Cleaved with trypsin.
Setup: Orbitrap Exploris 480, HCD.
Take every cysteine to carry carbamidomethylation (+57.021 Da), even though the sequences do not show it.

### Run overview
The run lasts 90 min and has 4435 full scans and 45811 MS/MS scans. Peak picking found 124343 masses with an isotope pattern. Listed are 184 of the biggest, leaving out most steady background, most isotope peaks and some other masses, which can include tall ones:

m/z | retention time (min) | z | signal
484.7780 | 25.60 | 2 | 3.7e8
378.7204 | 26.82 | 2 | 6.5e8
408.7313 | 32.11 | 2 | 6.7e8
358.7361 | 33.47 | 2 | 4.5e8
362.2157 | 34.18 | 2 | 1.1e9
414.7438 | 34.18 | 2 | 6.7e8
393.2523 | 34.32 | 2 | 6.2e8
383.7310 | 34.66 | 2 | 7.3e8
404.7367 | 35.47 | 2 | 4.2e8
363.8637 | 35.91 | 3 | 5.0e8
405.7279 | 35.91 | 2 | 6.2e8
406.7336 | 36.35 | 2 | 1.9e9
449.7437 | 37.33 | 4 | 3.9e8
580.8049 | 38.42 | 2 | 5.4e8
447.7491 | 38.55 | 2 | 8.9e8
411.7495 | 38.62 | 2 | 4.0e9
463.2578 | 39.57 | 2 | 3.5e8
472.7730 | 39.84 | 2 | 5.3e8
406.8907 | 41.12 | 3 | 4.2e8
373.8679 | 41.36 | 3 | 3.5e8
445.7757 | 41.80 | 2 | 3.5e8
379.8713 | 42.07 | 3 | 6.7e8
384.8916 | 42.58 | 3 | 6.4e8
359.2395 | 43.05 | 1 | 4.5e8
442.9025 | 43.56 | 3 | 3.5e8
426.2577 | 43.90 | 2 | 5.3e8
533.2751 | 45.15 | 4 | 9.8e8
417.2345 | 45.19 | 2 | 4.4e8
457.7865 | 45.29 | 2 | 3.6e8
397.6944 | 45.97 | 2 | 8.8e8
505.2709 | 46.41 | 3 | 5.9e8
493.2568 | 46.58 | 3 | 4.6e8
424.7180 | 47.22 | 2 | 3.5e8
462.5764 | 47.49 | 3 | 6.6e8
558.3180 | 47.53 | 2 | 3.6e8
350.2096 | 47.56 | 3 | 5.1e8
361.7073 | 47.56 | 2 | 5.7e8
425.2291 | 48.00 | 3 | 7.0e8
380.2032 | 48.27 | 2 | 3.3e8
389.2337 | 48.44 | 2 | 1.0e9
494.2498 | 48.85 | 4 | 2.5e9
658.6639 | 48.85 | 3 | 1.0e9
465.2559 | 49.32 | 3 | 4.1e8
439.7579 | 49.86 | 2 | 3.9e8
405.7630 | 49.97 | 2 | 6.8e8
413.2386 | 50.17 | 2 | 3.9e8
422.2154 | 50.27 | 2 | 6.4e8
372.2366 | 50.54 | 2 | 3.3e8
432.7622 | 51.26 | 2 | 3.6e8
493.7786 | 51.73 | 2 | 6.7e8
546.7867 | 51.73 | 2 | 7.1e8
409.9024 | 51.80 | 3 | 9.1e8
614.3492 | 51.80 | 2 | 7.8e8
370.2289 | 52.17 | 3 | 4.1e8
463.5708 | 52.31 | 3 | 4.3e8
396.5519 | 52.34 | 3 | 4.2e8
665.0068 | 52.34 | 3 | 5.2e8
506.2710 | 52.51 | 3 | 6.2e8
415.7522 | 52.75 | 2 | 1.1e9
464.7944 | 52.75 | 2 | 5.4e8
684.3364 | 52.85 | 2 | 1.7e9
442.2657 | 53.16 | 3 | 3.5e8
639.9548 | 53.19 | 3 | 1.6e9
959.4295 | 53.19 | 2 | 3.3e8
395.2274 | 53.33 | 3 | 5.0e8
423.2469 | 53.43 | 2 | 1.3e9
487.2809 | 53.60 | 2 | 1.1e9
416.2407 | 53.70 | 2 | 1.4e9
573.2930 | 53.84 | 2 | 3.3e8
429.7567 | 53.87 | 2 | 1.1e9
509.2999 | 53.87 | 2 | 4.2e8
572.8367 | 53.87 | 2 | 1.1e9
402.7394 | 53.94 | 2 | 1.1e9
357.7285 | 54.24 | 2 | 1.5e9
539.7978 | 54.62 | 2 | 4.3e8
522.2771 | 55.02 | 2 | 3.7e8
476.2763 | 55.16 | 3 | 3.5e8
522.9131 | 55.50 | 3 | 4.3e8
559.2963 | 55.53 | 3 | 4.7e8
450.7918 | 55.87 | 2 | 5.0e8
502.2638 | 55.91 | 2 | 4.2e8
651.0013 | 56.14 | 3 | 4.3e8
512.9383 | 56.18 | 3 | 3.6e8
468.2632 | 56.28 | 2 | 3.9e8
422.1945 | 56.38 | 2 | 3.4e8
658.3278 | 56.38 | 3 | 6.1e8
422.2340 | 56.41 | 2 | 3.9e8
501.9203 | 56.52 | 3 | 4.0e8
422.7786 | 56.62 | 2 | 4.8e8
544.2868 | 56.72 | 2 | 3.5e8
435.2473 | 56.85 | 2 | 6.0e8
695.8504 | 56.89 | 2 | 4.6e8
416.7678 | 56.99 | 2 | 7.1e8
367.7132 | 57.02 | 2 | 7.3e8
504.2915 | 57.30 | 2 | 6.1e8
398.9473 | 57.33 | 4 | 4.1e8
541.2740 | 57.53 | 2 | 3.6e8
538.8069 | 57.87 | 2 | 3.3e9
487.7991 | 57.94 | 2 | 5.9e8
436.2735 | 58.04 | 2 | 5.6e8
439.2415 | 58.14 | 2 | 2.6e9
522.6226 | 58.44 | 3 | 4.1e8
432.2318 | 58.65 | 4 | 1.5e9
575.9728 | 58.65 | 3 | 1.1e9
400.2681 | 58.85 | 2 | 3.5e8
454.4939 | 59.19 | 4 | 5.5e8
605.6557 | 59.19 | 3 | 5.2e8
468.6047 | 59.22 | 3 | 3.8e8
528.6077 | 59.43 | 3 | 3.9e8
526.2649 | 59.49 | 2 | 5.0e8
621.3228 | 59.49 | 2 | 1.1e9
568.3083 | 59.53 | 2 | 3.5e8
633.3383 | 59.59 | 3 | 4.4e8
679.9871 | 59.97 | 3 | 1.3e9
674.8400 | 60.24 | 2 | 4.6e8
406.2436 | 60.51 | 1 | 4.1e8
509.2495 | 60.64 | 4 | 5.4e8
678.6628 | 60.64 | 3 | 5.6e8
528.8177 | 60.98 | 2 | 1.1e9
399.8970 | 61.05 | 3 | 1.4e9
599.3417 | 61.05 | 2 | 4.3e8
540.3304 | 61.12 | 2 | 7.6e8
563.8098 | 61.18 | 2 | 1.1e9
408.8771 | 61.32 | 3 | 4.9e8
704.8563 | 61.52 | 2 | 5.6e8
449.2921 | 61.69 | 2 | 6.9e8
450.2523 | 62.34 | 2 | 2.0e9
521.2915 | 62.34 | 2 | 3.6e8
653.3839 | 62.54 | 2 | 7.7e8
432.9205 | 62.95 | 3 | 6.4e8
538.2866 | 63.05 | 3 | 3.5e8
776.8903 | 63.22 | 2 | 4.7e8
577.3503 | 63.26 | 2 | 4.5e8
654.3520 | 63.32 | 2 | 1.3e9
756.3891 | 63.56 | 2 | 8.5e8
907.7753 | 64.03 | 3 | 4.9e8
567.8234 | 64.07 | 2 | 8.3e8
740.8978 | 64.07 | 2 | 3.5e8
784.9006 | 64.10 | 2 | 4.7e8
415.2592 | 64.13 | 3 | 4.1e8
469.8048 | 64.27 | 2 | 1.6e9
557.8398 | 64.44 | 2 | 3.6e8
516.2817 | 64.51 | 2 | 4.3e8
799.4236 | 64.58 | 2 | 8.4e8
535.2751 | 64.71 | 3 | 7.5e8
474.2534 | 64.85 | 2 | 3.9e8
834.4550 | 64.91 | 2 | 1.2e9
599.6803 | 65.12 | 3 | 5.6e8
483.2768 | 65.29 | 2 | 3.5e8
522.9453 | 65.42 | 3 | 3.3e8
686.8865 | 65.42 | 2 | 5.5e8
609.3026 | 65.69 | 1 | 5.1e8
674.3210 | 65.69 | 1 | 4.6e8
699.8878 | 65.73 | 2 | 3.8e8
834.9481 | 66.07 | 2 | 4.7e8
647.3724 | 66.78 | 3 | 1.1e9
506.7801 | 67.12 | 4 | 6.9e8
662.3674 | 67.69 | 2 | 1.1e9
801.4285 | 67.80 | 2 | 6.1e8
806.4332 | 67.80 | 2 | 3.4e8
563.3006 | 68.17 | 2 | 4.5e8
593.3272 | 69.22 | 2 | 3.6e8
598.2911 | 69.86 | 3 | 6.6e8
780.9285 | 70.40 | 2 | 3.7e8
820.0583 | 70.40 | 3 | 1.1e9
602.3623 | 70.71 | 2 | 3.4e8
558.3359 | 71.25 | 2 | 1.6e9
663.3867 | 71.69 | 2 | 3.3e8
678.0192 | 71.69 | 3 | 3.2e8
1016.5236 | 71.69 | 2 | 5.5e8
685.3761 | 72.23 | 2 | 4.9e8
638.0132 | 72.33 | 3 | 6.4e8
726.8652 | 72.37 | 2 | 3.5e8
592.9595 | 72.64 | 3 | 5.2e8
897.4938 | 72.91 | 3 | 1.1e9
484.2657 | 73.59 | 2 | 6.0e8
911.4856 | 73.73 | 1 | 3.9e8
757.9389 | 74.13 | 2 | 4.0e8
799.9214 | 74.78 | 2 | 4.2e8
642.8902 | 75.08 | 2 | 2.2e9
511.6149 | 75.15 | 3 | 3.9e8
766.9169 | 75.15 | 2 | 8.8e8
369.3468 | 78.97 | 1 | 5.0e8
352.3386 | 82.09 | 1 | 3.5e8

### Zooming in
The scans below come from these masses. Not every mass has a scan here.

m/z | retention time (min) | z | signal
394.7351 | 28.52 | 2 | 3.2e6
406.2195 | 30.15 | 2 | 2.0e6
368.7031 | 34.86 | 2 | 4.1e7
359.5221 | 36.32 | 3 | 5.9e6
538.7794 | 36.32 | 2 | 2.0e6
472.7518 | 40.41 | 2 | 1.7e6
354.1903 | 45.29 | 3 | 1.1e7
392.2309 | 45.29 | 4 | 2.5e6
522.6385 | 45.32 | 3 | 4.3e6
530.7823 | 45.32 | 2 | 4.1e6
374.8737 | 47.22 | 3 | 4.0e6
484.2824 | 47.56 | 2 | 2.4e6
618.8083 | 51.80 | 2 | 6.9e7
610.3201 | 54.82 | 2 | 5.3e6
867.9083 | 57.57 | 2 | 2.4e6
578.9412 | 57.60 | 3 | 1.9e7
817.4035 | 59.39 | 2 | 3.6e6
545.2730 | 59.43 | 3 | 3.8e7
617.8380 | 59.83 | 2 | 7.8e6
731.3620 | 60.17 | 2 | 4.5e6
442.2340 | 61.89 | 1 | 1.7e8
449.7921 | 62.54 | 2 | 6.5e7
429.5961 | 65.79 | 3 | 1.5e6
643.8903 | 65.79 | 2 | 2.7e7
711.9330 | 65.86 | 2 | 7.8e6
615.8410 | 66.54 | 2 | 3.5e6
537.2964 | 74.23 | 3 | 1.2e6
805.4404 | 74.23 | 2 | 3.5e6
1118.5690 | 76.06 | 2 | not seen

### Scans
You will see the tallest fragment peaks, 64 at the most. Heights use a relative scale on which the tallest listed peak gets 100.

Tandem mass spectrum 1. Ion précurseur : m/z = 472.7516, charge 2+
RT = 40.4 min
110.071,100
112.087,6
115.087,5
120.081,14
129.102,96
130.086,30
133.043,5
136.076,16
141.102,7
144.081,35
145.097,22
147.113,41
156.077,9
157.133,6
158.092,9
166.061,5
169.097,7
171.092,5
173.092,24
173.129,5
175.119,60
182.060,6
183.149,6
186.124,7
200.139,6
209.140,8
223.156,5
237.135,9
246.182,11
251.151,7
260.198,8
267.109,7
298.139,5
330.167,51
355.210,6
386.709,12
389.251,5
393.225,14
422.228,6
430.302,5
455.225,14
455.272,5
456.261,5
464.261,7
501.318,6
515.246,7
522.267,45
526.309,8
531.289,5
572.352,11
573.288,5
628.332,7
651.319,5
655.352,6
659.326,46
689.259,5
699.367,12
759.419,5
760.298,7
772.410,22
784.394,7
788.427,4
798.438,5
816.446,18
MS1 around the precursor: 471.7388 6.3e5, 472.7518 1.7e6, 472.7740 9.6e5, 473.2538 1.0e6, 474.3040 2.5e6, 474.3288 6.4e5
Peptide call: TALHEAFR
P(correct): 0.99
Peak assignments: [(175.12, "y1"), (393.23, "y3"), (522.27, "y4"), (659.33, "y5"), (330.17, "y5^2"), (772.41, "y6"), (386.71, "y6^2"), (422.23, "y7^2"), (173.09, "b2"), (158.09, "y1-NH3"), (145.10, "a2"), (223.16, "LH-CO internal"), (251.15, "LH internal"), (267.11, "HE internal"), (110.07, "H immonium"), (112.09, "R-NH3 immonium"), (120.08, "F immonium")]

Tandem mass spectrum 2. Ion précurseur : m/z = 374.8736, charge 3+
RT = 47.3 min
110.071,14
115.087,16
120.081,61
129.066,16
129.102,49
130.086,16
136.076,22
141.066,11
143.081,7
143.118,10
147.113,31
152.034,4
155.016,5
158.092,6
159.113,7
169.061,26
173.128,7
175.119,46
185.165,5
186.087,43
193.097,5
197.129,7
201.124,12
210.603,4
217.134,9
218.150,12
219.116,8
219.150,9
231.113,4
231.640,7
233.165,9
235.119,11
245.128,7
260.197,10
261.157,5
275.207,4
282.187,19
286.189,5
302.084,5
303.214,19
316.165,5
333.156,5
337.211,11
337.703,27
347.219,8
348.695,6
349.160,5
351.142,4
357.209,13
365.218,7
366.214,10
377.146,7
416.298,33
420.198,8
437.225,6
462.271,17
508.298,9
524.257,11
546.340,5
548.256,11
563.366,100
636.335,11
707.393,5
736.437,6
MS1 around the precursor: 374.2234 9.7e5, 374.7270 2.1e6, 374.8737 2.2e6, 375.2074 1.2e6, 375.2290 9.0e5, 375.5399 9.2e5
Peptide call: PHNAQLPFAK
P(correct): 0.99
Peak assignments: [(147.11, "y1"), (218.15, "y2"), (365.22, "y3"), (462.27, "y4"), (231.64, "y4^2"), (235.12, "b2"), (349.16, "b3"), (420.20, "b4"), (210.60, "b4^2"), (548.26, "b5"), (129.10, "y1-H2O"), (130.09, "y1-NH3"), (201.12, "y2-NH3"), (316.17, "PFA internal"), (110.07, "H immonium"), (120.08, "F immonium")]

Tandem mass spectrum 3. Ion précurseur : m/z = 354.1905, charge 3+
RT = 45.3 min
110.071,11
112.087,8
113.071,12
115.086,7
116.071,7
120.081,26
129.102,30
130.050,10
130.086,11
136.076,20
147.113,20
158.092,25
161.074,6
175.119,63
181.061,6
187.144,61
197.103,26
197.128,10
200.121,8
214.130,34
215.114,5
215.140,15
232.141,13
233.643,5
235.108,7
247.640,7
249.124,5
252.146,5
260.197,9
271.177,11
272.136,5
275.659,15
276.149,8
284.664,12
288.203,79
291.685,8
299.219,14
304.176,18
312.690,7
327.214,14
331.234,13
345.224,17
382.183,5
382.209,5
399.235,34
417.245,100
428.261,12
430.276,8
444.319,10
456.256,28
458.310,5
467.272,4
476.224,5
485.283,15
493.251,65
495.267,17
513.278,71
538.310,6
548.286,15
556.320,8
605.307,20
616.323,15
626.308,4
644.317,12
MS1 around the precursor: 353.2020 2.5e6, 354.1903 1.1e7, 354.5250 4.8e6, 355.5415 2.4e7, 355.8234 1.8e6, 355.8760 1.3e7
Peptide call: GRIEGMELR
P(correct): 0.99
Peak assignments: [(175.12, "y1"), (288.20, "y2"), (417.25, "y3"), (548.29, "y4"), (605.31, "y5"), (214.13, "b2"), (327.21, "b3"), (456.26, "b4"), (513.28, "b5"), (644.32, "b6"), (158.09, "y1-NH3"), (271.18, "y2-NH3"), (399.24, "y3-H2O"), (200.12, "y3-H2O^2"), (197.10, "b2-NH3"), (495.27, "b5-H2O"), (626.31, "b6-H2O"), (299.22, "a3"), (428.26, "a4"), (485.28, "a5"), (616.32, "a6"), (112.09, "R-NH3 immonium")]

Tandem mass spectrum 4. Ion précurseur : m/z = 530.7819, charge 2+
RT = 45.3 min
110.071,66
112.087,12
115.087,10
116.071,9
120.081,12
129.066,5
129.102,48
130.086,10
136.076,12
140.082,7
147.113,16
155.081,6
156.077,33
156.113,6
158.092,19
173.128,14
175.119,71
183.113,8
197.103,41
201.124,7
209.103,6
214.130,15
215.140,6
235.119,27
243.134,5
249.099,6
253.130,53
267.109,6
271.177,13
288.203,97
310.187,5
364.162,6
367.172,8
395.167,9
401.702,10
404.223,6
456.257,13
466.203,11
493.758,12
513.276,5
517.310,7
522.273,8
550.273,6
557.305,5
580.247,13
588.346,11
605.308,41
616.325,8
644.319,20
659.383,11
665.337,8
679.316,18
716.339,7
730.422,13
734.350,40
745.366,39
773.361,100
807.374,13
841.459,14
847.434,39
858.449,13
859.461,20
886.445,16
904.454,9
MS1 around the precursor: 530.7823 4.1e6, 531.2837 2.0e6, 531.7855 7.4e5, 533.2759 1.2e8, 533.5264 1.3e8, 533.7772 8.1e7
The same neutral mass as scan 3, at another charge and at about the same time. Recurring here: scan 3's b2, b4, b5, b6, y1, y2 and y5.
Peptide call: GRIEGMELR
P(correct): 0.99
Peak assignments: [(175.12, "y1"), (288.20, "y2"), (605.31, "y5"), (734.35, "y6"), (847.43, "y7"), (214.13, "b2"), (456.26, "b4"), (513.28, "b5"), (644.32, "b6"), (773.36, "b7"), (886.45, "b8"), (158.09, "y1-NH3"), (271.18, "y2-NH3"), (716.34, "y6-H2O"), (493.76, "y8-NH3^2"), (197.10, "b2-NH3"), (310.19, "b3-NH3"), (616.33, "a6"), (745.37, "a7"), (858.45, "a8"), (522.27, "p-NH3^2"), (215.14, "IE-CO internal"), (243.13, "IE internal"), (112.09, "R-NH3 immonium")]
Further peaks fit a co-eluting peptide: VTEAAALASAR/2 at m/z 530.29, with b2 201.12, y4 404.22, y5 517.31, y6 588.35, y7 659.38, y8 730.42, y9 859.46

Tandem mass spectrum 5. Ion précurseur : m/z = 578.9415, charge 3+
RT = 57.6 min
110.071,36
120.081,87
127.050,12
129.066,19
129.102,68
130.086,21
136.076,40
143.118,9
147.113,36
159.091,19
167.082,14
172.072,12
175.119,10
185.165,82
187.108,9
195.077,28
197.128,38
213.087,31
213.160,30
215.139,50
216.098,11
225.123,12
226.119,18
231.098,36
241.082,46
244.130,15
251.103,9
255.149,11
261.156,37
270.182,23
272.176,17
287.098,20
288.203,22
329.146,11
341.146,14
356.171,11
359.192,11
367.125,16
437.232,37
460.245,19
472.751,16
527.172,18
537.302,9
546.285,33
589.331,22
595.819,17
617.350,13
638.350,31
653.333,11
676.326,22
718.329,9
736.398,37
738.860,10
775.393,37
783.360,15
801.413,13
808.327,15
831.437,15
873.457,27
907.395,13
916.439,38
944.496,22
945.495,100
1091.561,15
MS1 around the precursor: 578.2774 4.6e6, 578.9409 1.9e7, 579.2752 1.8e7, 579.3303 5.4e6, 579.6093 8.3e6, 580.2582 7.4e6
Peptide call: EEGNDVFAHFSQINK
P(correct): 0.99
Peak assignments: [(147.11, "y1"), (261.16, "y2"), (589.33, "y5"), (736.40, "y6"), (873.46, "y7"), (437.23, "y7^2"), (944.50, "y8"), (472.75, "y8^2"), (1091.56, "y9"), (546.29, "y9^2"), (595.82, "y10^2"), (653.33, "y11^2"), (738.86, "y13^2"), (129.10, "y1-H2O"), (130.09, "y1-NH3"), (244.13, "y2-NH3"), (241.08, "b2-H2O"), (527.17, "b5-H2O"), (231.10, "a2"), (287.10, "GND internal"), (329.15, "NDV internal"), (356.17, "FAH internal"), (110.07, "H immonium"), (120.08, "F immonium")]

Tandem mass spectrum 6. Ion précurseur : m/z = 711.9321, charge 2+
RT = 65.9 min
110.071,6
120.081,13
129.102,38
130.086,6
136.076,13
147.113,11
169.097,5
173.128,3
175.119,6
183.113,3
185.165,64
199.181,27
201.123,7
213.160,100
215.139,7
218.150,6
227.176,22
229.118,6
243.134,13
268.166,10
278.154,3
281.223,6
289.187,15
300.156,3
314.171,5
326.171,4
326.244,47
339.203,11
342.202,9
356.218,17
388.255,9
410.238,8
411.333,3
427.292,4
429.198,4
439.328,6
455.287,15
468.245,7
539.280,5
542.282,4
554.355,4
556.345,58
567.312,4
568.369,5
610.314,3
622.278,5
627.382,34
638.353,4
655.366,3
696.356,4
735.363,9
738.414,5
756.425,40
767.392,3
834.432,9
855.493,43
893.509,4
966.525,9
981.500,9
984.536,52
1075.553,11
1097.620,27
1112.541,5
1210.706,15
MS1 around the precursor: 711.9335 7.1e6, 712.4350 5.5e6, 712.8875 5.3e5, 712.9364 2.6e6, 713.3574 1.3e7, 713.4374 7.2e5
Peptide call: IVLLEVEAPAVAAK
P(correct): 0.99
Peak assignments: [(147.11, "y1"), (218.15, "y2"), (289.19, "y3"), (388.26, "y4"), (556.35, "y6"), (627.38, "y7"), (756.43, "y8"), (855.49, "y9"), (984.54, "y10"), (1097.62, "y11"), (1210.71, "y12"), (213.16, "b2"), (326.24, "b3"), (439.33, "b4"), (568.37, "b5"), (129.10, "y1-H2O"), (130.09, "y1-NH3"), (201.12, "y2-NH3"), (738.41, "y8-H2O"), (966.53, "y10-H2O"), (185.17, "a2"), (411.33, "a4"), (169.10, "AP internal"), (199.18, "LL-CO internal"), (215.14, "LE-CO internal"), (227.18, "LL internal"), (229.12, "EV internal"), (243.13, "LE internal"), (268.17, "PAV internal"), (300.16, "VEA internal"), (339.20, "APAV internal"), (342.20, "LEV internal"), (356.22, "LLE internal"), (410.24, "PAVAA internal"), (429.20, "EVEA internal"), (455.29, "VLLE internal")]

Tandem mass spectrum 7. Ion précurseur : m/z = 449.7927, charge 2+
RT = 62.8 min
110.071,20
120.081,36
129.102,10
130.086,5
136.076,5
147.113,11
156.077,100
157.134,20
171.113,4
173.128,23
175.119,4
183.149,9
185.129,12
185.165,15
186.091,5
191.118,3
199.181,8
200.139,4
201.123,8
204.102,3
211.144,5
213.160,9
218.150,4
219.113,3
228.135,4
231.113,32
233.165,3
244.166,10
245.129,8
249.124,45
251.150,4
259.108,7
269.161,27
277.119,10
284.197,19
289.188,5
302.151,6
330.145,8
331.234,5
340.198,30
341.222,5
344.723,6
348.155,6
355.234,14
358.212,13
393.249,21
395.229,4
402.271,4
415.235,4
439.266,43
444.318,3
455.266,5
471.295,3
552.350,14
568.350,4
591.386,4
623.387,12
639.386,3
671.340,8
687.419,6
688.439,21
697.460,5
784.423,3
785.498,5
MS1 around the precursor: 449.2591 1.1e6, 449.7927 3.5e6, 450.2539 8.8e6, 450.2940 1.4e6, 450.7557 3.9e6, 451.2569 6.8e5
Peptide call: IPPFIIAK
P(correct): 0.99
Peak assignments: [(147.11, "y1"), (218.15, "y2"), (331.23, "y3"), (444.32, "y4"), (591.39, "y5"), (688.44, "y6"), (344.72, "y6^2"), (785.50, "y7"), (393.25, "y7^2"), (211.14, "b2"), (455.27, "b4"), (568.35, "b5"), (129.10, "y1-H2O"), (130.09, "y1-NH3"), (200.14, "y2-H2O"), (201.12, "y2-NH3"), (183.15, "a2"), (120.08, "F immonium")]

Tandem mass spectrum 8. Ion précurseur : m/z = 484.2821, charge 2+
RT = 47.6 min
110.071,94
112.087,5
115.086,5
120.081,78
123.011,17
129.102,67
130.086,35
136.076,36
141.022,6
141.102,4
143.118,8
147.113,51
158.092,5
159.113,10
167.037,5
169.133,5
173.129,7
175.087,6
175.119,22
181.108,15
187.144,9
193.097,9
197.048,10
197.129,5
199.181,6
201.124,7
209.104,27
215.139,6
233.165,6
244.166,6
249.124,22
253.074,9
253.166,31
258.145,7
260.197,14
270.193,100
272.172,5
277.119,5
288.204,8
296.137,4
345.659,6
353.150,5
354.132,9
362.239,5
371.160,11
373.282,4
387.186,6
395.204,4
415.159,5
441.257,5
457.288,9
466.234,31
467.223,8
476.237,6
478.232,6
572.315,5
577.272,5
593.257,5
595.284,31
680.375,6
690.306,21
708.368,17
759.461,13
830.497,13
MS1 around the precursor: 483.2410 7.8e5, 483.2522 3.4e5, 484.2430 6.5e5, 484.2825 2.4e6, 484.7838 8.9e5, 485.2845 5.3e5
Peptide call: HASVAEILK
P(correct): 0.99
Peak assignments: [(147.11, "y1"), (260.20, "y2"), (373.28, "y3"), (759.46, "y7"), (830.50, "y8"), (209.10, "b2"), (296.14, "b3"), (395.20, "b4"), (595.28, "b6"), (708.37, "b7"), (129.10, "y1-H2O"), (130.09, "y1-NH3"), (577.27, "b6-H2O"), (181.11, "a2"), (680.38, "a7"), (258.15, "ASV internal"), (387.19, "SVAE internal"), (110.07, "H immonium")]

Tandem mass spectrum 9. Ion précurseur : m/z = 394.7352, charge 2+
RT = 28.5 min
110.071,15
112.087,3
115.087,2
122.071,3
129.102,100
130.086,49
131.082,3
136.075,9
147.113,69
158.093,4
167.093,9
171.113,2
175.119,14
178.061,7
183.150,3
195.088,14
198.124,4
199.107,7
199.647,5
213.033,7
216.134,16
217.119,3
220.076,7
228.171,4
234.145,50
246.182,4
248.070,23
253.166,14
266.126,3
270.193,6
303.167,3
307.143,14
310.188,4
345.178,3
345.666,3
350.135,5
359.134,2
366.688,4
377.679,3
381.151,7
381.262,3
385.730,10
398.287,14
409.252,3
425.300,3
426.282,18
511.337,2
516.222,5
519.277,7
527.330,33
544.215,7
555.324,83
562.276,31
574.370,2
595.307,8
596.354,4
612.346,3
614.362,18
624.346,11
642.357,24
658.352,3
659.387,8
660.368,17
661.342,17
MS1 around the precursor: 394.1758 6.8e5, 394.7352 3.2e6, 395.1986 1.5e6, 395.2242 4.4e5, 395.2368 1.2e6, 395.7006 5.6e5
Peptide call: LRGVESK
P(correct): 0.50
Peak assignments: [(147.11, "y1"), (234.15, "y2"), (519.28, "y5"), (270.19, "b2"), (426.28, "b4"), (555.32, "b5"), (642.36, "b6"), (129.10, "y1-H2O"), (130.09, "y1-NH3"), (216.13, "y2-H2O"), (217.12, "y2-NH3"), (345.18, "y3-H2O"), (658.35, "y6-NH3"), (253.17, "b2-NH3"), (310.19, "b3-NH3"), (409.25, "b4-NH3"), (624.35, "b6-H2O"), (398.29, "a4"), (527.33, "a5"), (614.36, "a6"), (385.73, "p-H2O^2"), (112.09, "R-NH3 immonium")]

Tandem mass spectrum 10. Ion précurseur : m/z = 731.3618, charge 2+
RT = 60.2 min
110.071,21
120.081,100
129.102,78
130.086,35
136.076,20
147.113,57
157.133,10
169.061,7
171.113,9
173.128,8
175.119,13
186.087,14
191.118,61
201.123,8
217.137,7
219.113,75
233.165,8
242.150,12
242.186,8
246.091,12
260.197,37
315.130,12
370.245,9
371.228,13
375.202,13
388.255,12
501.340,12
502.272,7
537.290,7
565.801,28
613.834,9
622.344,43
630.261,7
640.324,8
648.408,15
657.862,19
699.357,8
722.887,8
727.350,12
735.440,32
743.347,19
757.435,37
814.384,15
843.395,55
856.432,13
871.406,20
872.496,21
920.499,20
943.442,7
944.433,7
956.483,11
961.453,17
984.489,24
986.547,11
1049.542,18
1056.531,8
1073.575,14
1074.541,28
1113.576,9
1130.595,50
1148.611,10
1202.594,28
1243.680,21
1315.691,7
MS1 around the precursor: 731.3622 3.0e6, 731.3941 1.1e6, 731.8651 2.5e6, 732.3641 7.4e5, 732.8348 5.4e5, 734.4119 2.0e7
Peptide call: LFNMLPEDQAQR
P(correct): 0.85
Lower-ranked matches: KKDENTENENLK (0.05)
Different peptides fit this precursor.
Peak assignments, taking the likeliest candidate: [(175.12, "y1"), (502.27, "y4"), (843.40, "y7"), (956.48, "y8"), (375.20, "b3"), (699.36, "b6-NH3"), (233.17, "a2"), (120.08, "F immonium")]
Further peaks fit a co-eluting peptide: FALGSNHSFLQLK/2 at m/z 731.40, with y1 147.11, b2 219.11, y2 260.20, y3 388.26, y4 501.34, y5 648.41, b7 727.35, y6 735.44, b8 814.38, y7 872.50, b9 961.45, y8 986.55, y9 1073.58, b10 1074.54, y10 1130.60, b11 1202.59, y11 1243.68

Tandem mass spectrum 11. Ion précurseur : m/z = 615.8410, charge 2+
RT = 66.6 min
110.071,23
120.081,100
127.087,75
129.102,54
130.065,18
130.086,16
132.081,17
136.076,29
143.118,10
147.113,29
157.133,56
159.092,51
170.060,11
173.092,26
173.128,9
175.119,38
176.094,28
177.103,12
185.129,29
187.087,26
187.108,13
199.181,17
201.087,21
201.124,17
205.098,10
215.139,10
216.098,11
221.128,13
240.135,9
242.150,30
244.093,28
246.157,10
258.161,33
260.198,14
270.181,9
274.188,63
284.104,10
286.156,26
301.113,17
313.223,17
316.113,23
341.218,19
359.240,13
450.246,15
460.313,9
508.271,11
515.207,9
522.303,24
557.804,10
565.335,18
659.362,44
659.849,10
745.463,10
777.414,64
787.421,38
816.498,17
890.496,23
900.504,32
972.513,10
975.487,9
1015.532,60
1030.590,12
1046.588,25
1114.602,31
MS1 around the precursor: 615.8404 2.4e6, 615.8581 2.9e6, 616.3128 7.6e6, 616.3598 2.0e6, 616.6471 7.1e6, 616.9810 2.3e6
Peptide call: AEDVAWVSIIK
P(correct): 0.90
Peak assignments: [(147.11, "y1"), (260.20, "y2"), (460.31, "y4"), (745.46, "y6"), (816.50, "y7"), (1030.59, "y9"), (201.09, "b2"), (316.11, "b3"), (129.10, "y1-H2O"), (130.09, "y1-NH3"), (173.09, "a2"), (159.09, "W immonium")]
Further peaks fit a co-eluting peptide: VWNEGFVDIQHYIAR/3 at m/z 616.31, with y1 175.12, y2 246.16, b2 286.16, y3 359.24, y4 522.30, y5 659.36, y6 787.42, y7 900.50, y8 1015.53, y9 1114.60

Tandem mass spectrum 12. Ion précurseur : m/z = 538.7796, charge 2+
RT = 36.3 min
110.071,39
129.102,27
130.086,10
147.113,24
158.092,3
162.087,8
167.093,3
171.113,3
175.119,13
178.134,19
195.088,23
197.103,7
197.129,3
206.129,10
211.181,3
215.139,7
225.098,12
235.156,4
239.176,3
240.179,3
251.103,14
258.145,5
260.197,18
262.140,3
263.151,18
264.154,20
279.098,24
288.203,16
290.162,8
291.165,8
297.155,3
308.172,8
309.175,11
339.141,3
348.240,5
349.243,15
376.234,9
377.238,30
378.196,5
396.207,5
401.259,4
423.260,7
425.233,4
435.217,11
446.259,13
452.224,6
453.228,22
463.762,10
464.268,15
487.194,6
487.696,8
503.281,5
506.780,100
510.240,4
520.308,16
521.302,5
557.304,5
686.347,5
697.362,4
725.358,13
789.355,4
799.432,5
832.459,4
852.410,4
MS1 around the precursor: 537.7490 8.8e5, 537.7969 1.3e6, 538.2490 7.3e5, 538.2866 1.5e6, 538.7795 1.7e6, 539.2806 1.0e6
Against scan 4, the neutral mass is about 16.00 Da heavier. Shared peaks include scan 4's y1 and y2. Moved by the same mass: scan 4's b7 to 789.36.
Peptide call: GRIEGM(ox)ELR
P(correct): 0.90
Peak assignments: [(175.12, "y1"), (288.20, "y2"), (789.36, "b7"), (158.09, "y1-NH3"), (557.30, "y5-CH4SO"), (686.35, "y6-CH4SO"), (799.43, "y7-CH4SO"), (197.10, "b2-NH3"), (725.36, "b7-CH4SO"), (506.78, "p-CH4SO^2")]

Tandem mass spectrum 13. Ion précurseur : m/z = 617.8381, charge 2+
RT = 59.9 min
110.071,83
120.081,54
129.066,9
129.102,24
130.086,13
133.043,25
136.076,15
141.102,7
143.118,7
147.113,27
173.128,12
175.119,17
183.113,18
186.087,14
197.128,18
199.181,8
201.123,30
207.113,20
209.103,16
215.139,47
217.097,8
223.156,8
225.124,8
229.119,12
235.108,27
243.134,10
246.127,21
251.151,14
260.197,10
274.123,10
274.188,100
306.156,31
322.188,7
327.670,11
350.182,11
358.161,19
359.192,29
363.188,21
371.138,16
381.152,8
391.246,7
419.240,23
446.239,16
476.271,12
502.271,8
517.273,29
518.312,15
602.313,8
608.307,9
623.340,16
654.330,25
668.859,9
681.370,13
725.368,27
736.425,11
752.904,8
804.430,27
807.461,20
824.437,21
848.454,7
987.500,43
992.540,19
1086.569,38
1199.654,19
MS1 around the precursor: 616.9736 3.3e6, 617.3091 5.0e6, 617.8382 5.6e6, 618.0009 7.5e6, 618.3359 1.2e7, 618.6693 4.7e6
Peptide call: EIGQALFISEK
P(correct): 0.99
Peak assignments: [(147.11, "y1"), (363.19, "y3"), (476.27, "y4"), (623.34, "y5"), (736.43, "y6"), (807.46, "y7"), (992.54, "y9"), (243.13, "b2"), (129.10, "y1-H2O"), (130.09, "y1-NH3"), (225.12, "b2-H2O"), (215.14, "a2"), (120.08, "F immonium")]

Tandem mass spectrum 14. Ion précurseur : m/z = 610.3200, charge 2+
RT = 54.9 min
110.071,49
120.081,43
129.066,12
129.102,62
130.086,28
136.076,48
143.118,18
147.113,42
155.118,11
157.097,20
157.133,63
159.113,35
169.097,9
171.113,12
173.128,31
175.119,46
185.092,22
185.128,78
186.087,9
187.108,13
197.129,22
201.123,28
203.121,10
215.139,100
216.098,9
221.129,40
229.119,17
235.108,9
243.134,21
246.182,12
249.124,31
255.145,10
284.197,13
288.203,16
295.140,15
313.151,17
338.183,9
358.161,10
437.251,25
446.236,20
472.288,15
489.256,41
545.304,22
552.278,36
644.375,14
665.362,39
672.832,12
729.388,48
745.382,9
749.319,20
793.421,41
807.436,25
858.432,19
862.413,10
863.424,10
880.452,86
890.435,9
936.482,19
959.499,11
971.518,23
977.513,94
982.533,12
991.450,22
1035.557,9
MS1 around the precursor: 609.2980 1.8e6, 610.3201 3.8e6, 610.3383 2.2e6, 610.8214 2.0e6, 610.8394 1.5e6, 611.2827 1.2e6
Peptide call: EIPSQIDVYR
P(correct): 0.99
Peak assignments: [(175.12, "y1"), (338.18, "y2"), (437.25, "y3"), (552.28, "y4"), (665.36, "y5"), (793.42, "y6"), (880.45, "y7"), (977.51, "y8"), (489.26, "y8^2"), (243.13, "b2"), (863.42, "y7-NH3"), (959.50, "y8-H2O"), (215.14, "a2"), (295.14, "PSQ-H2O internal"), (313.15, "PSQ internal"), (136.08, "Y immonium")]
Further peaks fit a co-eluting peptide: ALVEYVVNQGK/2 at m/z 610.34, with y1 147.11, b2 185.13, b3 284.20, y4 446.24, y5 545.30, y6 644.38, y7 807.44, y8 936.48

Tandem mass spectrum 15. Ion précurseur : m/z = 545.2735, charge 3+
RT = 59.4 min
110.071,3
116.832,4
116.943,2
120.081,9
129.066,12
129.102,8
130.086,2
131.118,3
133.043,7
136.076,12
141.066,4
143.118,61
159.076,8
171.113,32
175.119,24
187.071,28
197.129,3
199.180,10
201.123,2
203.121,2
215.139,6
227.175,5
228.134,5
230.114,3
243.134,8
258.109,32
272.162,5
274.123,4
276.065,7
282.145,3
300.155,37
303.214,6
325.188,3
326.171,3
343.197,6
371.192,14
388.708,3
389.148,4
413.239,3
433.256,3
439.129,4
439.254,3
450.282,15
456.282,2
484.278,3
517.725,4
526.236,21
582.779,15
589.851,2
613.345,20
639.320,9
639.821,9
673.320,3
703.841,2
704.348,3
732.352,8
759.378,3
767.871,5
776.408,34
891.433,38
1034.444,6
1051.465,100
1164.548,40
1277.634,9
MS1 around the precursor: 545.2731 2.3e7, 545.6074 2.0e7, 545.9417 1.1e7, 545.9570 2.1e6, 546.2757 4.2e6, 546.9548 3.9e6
Peptide call: VAGELLCDYYFKR
P(correct): 0.99
Peak assignments: [(175.12, "y1"), (303.21, "y2"), (450.28, "y3"), (613.35, "y4"), (776.41, "y5"), (388.71, "y5^2"), (891.43, "y6"), (1051.47, "y7"), (526.24, "y7^2"), (1164.55, "y8"), (582.78, "y8^2"), (1277.63, "y9"), (639.32, "y9^2"), (703.84, "y10^2"), (732.35, "y11^2"), (767.87, "y12^2"), (171.11, "b2"), (228.13, "b3"), (433.26, "y3-NH3"), (759.38, "y5-NH3"), (1034.44, "y7-NH3"), (517.73, "y7-NH3^2"), (143.12, "a2"), (129.07, "AG internal"), (159.08, "GE-CO internal"), (187.07, "GE internal"), (199.18, "LL-CO internal"), (215.14, "EL-CO internal"), (227.18, "LL internal"), (243.13, "EL internal"), (258.11, "AGE internal"), (274.12, "LC internal"), (276.07, "CD internal"), (282.15, "GEL-H2O internal"), (300.16, "GEL internal"), (371.19, "AGEL internal"), (389.15, "LCD internal"), (413.24, "GELL internal"), (439.13, "CDY internal"), (120.08, "F immonium"), (133.04, "C(cam) immonium"), (136.08, "Y immonium"), (639.82, "y9^2 M+1"), (704.35, "y10^2 M+1")]

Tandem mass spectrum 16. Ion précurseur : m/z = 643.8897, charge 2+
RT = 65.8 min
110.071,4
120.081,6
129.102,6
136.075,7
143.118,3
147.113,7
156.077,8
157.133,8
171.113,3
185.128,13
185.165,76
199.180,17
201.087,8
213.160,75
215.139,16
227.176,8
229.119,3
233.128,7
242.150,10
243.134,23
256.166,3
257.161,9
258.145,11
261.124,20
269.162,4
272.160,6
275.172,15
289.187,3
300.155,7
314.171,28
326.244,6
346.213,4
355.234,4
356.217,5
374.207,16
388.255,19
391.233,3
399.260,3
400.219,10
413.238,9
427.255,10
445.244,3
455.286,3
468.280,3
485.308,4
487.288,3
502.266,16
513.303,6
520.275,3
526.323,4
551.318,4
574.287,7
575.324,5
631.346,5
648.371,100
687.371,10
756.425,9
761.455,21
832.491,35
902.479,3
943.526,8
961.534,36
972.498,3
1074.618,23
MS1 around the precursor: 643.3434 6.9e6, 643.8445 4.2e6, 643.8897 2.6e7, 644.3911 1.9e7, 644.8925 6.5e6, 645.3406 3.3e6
Peptide call: VLIEALPYIQK
P(correct): 0.99
Peak assignments: [(147.11, "y1"), (275.17, "y2"), (388.26, "y3"), (551.32, "y4"), (648.37, "y5"), (761.46, "y6"), (832.49, "y7"), (961.53, "y8"), (1074.62, "y9"), (213.16, "b2"), (326.24, "b3"), (455.29, "b4"), (526.32, "b5"), (129.10, "y1-H2O"), (257.16, "y2-H2O"), (258.15, "y2-NH3"), (631.35, "y5-NH3"), (943.53, "y8-H2O"), (185.17, "a2"), (157.13, "AL-CO internal"), (185.13, "AL internal"), (199.18, "LI-CO internal"), (201.09, "EA internal"), (215.14, "IE-CO internal"), (227.18, "LI internal"), (233.13, "PY-CO internal"), (242.15, "IQ internal"), (243.13, "IE internal"), (261.12, "PY internal"), (314.17, "IEA internal"), (356.22, "LIE internal"), (374.21, "LPY internal"), (427.26, "LIEA internal"), (445.24, "ALPY internal"), (487.29, "LPYI internal"), (502.27, "PYIQ internal"), (136.08, "Y immonium")]

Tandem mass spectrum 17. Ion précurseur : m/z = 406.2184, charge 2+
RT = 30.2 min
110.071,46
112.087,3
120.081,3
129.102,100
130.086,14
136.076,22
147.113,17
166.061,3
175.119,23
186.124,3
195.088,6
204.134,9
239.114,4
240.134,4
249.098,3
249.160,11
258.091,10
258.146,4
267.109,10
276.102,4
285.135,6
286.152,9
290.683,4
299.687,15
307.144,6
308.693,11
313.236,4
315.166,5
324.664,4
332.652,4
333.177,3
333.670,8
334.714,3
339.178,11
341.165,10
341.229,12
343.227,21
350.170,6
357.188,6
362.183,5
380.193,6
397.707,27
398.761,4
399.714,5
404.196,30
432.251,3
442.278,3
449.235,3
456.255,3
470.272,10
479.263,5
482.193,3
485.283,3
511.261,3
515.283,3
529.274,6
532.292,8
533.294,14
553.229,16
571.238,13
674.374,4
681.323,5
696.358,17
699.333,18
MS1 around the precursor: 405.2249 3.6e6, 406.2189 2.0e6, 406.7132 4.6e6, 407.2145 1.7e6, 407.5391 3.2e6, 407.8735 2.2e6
Peptide call: HELVEGK
P(correct): 0.99
Peak assignments: [(147.11, "y1"), (204.13, "y2"), (333.18, "y3"), (674.37, "y6"), (267.11, "b2"), (380.19, "b3"), (479.26, "b4"), (240.13, "b4^2"), (129.10, "y1-H2O"), (130.09, "y1-NH3"), (186.12, "y2-H2O"), (315.17, "y3-H2O"), (249.10, "b2-H2O"), (362.18, "b3-H2O"), (239.11, "a2"), (397.71, "p-NH3^2"), (110.07, "H immonium")]

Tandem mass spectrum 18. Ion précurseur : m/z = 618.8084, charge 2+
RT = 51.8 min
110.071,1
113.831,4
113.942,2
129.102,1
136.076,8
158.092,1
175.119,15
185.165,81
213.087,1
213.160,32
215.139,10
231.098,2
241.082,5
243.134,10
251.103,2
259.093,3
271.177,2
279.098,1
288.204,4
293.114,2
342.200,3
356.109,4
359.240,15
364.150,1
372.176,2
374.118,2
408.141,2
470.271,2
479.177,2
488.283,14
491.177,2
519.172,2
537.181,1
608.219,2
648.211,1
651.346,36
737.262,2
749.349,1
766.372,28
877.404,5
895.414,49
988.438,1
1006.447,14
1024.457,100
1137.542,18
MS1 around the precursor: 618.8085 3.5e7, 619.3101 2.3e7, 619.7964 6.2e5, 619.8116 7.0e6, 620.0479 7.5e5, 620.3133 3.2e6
Peptide call: VLEEDYEAIR
P(correct): 0.99
Peak assignments: [(175.12, "y1"), (288.20, "y2"), (359.24, "y3"), (488.28, "y4"), (651.35, "y5"), (766.37, "y6"), (895.41, "y7"), (1024.46, "y8"), (1137.54, "y9"), (213.16, "b2"), (342.20, "b3"), (158.09, "y1-NH3"), (271.18, "y2-NH3"), (470.27, "y4-H2O"), (877.40, "y7-H2O"), (1006.45, "y8-H2O"), (185.17, "a2"), (215.14, "LE-CO internal"), (231.10, "EE-CO internal"), (241.08, "EE-H2O internal"), (243.13, "LE internal"), (251.10, "DY-CO internal"), (259.09, "EE internal"), (279.10, "DY internal"), (293.11, "YE internal"), (356.11, "EED-H2O internal"), (364.15, "YEA internal"), (372.18, "LEE internal"), (374.12, "EED internal"), (408.14, "EDY internal"), (479.18, "DYEA internal"), (537.18, "EEDY internal"), (136.08, "Y immonium")]

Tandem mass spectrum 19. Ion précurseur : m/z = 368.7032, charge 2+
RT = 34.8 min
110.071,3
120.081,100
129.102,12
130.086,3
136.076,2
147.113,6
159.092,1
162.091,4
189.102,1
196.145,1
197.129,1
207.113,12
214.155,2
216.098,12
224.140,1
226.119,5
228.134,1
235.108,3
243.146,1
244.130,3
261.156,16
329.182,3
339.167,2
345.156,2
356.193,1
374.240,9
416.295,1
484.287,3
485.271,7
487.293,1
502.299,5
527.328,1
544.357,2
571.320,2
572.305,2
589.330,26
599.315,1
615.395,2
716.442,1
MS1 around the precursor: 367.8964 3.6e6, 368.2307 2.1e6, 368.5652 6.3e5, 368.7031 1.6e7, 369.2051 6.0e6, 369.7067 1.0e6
Peptide call: not identified

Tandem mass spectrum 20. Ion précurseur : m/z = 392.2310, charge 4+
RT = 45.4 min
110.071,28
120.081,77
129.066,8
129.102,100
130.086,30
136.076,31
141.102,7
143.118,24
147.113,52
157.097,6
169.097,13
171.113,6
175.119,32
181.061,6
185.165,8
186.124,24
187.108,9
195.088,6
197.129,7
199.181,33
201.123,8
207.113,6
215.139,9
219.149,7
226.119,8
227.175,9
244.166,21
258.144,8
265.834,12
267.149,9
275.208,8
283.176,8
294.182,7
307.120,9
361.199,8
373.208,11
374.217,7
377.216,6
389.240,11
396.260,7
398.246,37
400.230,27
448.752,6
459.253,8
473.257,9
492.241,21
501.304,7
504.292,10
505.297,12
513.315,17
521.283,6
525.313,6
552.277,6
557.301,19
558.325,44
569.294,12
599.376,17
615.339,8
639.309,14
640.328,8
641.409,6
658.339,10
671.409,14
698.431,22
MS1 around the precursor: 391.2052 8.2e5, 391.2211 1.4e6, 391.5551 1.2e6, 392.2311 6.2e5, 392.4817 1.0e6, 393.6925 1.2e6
Peptide call: AKVEETLPGKLPQR
P(correct): 0.99
Peak assignments: [(175.12, "y1"), (400.23, "y3"), (513.32, "y4"), (641.41, "y5"), (698.43, "y6"), (398.25, "y7^2"), (265.83, "y7^3"), (658.34, "b6"), (141.10, "b3-H2O^2"), (640.33, "b6-H2O")]

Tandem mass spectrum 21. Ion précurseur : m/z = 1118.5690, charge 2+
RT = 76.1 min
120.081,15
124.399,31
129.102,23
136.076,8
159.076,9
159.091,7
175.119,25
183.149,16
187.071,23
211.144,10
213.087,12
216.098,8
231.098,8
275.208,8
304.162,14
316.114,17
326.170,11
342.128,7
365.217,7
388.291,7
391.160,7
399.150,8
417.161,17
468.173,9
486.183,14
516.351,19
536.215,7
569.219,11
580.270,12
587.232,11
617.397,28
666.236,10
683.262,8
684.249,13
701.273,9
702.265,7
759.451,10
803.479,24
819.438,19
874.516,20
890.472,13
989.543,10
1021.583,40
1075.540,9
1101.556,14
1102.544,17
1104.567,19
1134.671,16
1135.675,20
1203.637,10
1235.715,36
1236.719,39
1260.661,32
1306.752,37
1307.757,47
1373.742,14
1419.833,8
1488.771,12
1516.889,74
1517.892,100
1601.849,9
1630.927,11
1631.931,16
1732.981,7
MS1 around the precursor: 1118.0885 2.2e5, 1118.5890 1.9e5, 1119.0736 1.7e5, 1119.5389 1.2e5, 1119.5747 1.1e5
Peptide call: MAGFEVLDLGVDVAPETFVAR
P(correct): 0.99
Peak assignments: [(175.12, "y1"), (819.44, "y7"), (890.47, "y8"), (989.54, "y9"), (1104.57, "y10"), (1203.64, "y11"), (1260.66, "y12"), (1373.74, "y13"), (1488.77, "y14"), (1601.85, "y15"), (536.22, "b5"), (120.08, "F immonium")]

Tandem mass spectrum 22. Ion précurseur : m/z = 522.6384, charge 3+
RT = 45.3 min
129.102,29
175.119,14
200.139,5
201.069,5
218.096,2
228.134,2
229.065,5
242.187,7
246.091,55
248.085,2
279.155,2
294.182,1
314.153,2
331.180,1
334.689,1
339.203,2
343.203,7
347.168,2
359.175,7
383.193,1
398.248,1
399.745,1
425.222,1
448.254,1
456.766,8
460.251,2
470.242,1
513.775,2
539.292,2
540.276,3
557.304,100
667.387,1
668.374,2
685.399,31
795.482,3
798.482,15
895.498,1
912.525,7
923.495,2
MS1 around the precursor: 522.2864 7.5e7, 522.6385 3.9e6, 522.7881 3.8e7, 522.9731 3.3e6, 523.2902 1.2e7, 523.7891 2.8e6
Peptide call: AKVEETLPGKLPQR
P(correct): 0.65
Peak assignments: [(175.12, "y1"), (795.48, "y7"), (398.25, "y7^2"), (200.14, "b2"), (557.30, "b5"), (279.16, "b5^2"), (539.29, "b5-H2O"), (540.28, "b5-NH3"), (339.20, "LPQ internal")]
Further peaks fit a co-eluting peptide: MNIKPLGDR/2 at m/z 522.29, with b2 246.09, y3 347.17, b3 359.18, y4 460.25, y6 685.40, y7 798.48, y8 912.53

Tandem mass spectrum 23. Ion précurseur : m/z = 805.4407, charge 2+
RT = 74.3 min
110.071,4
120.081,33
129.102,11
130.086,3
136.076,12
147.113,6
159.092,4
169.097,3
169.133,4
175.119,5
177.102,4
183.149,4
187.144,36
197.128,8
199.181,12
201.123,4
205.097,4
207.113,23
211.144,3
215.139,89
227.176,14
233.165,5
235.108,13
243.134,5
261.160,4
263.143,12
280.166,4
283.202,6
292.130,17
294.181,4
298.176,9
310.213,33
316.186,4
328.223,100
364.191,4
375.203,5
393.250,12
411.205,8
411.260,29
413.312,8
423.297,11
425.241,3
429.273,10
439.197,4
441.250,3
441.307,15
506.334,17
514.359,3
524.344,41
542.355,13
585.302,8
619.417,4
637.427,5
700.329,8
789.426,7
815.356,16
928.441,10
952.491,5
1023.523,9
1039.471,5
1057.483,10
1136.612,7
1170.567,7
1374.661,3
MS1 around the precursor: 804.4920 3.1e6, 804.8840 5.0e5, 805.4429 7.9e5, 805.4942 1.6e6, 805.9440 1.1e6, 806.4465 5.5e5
Peptide call: IFNVLAYPEGFLAR
P(correct): 0.90
Peak assignments: [(175.12, "y1"), (789.43, "y7"), (952.49, "y8"), (1023.52, "y9"), (1136.61, "y10"), (261.16, "b2"), (375.20, "b3"), (233.17, "a2"), (120.08, "F immonium"), (136.08, "Y immonium")]

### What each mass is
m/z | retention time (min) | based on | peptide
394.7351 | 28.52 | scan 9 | LRGVESK (only a guess)
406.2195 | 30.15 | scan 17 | HELVEGK
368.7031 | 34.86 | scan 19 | unknown
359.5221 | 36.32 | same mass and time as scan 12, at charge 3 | GRIEGM(ox)ELR
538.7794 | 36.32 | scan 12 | GRIEGM(ox)ELR
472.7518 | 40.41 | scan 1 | TALHEAFR
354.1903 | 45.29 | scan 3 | GRIEGMELR
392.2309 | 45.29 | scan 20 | AKVEETLPGKLPQR
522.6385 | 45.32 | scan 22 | AKVEETLPGKLPQR (uncertain)
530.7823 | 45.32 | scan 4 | GRIEGMELR
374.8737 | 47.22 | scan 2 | PHNAQLPFAK
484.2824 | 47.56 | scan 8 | HASVAEILK
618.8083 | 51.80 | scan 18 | VLEEDYEAIR
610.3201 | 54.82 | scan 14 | EIPSQIDVYR
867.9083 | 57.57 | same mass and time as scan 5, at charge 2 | EEGNDVFAHFSQINK
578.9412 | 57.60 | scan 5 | EEGNDVFAHFSQINK
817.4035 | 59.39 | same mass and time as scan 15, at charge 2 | VAGELLCDYYFKR
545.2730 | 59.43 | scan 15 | VAGELLCDYYFKR
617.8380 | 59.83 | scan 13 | EIGQALFISEK
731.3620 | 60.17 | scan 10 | LFNMLPEDQAQR
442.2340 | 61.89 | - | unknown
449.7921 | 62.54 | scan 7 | IPPFIIAK
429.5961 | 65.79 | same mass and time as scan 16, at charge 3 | VLIEALPYIQK
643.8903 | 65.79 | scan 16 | VLIEALPYIQK
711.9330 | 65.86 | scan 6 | IVLLEVEAPAVAAK
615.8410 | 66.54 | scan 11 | AEDVAWVSIIK
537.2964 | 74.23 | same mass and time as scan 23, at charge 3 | IFNVLAYPEGFLAR
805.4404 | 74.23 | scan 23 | IFNVLAYPEGFLAR
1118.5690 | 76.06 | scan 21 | MAGFEVLDLGVDVAPETFVAR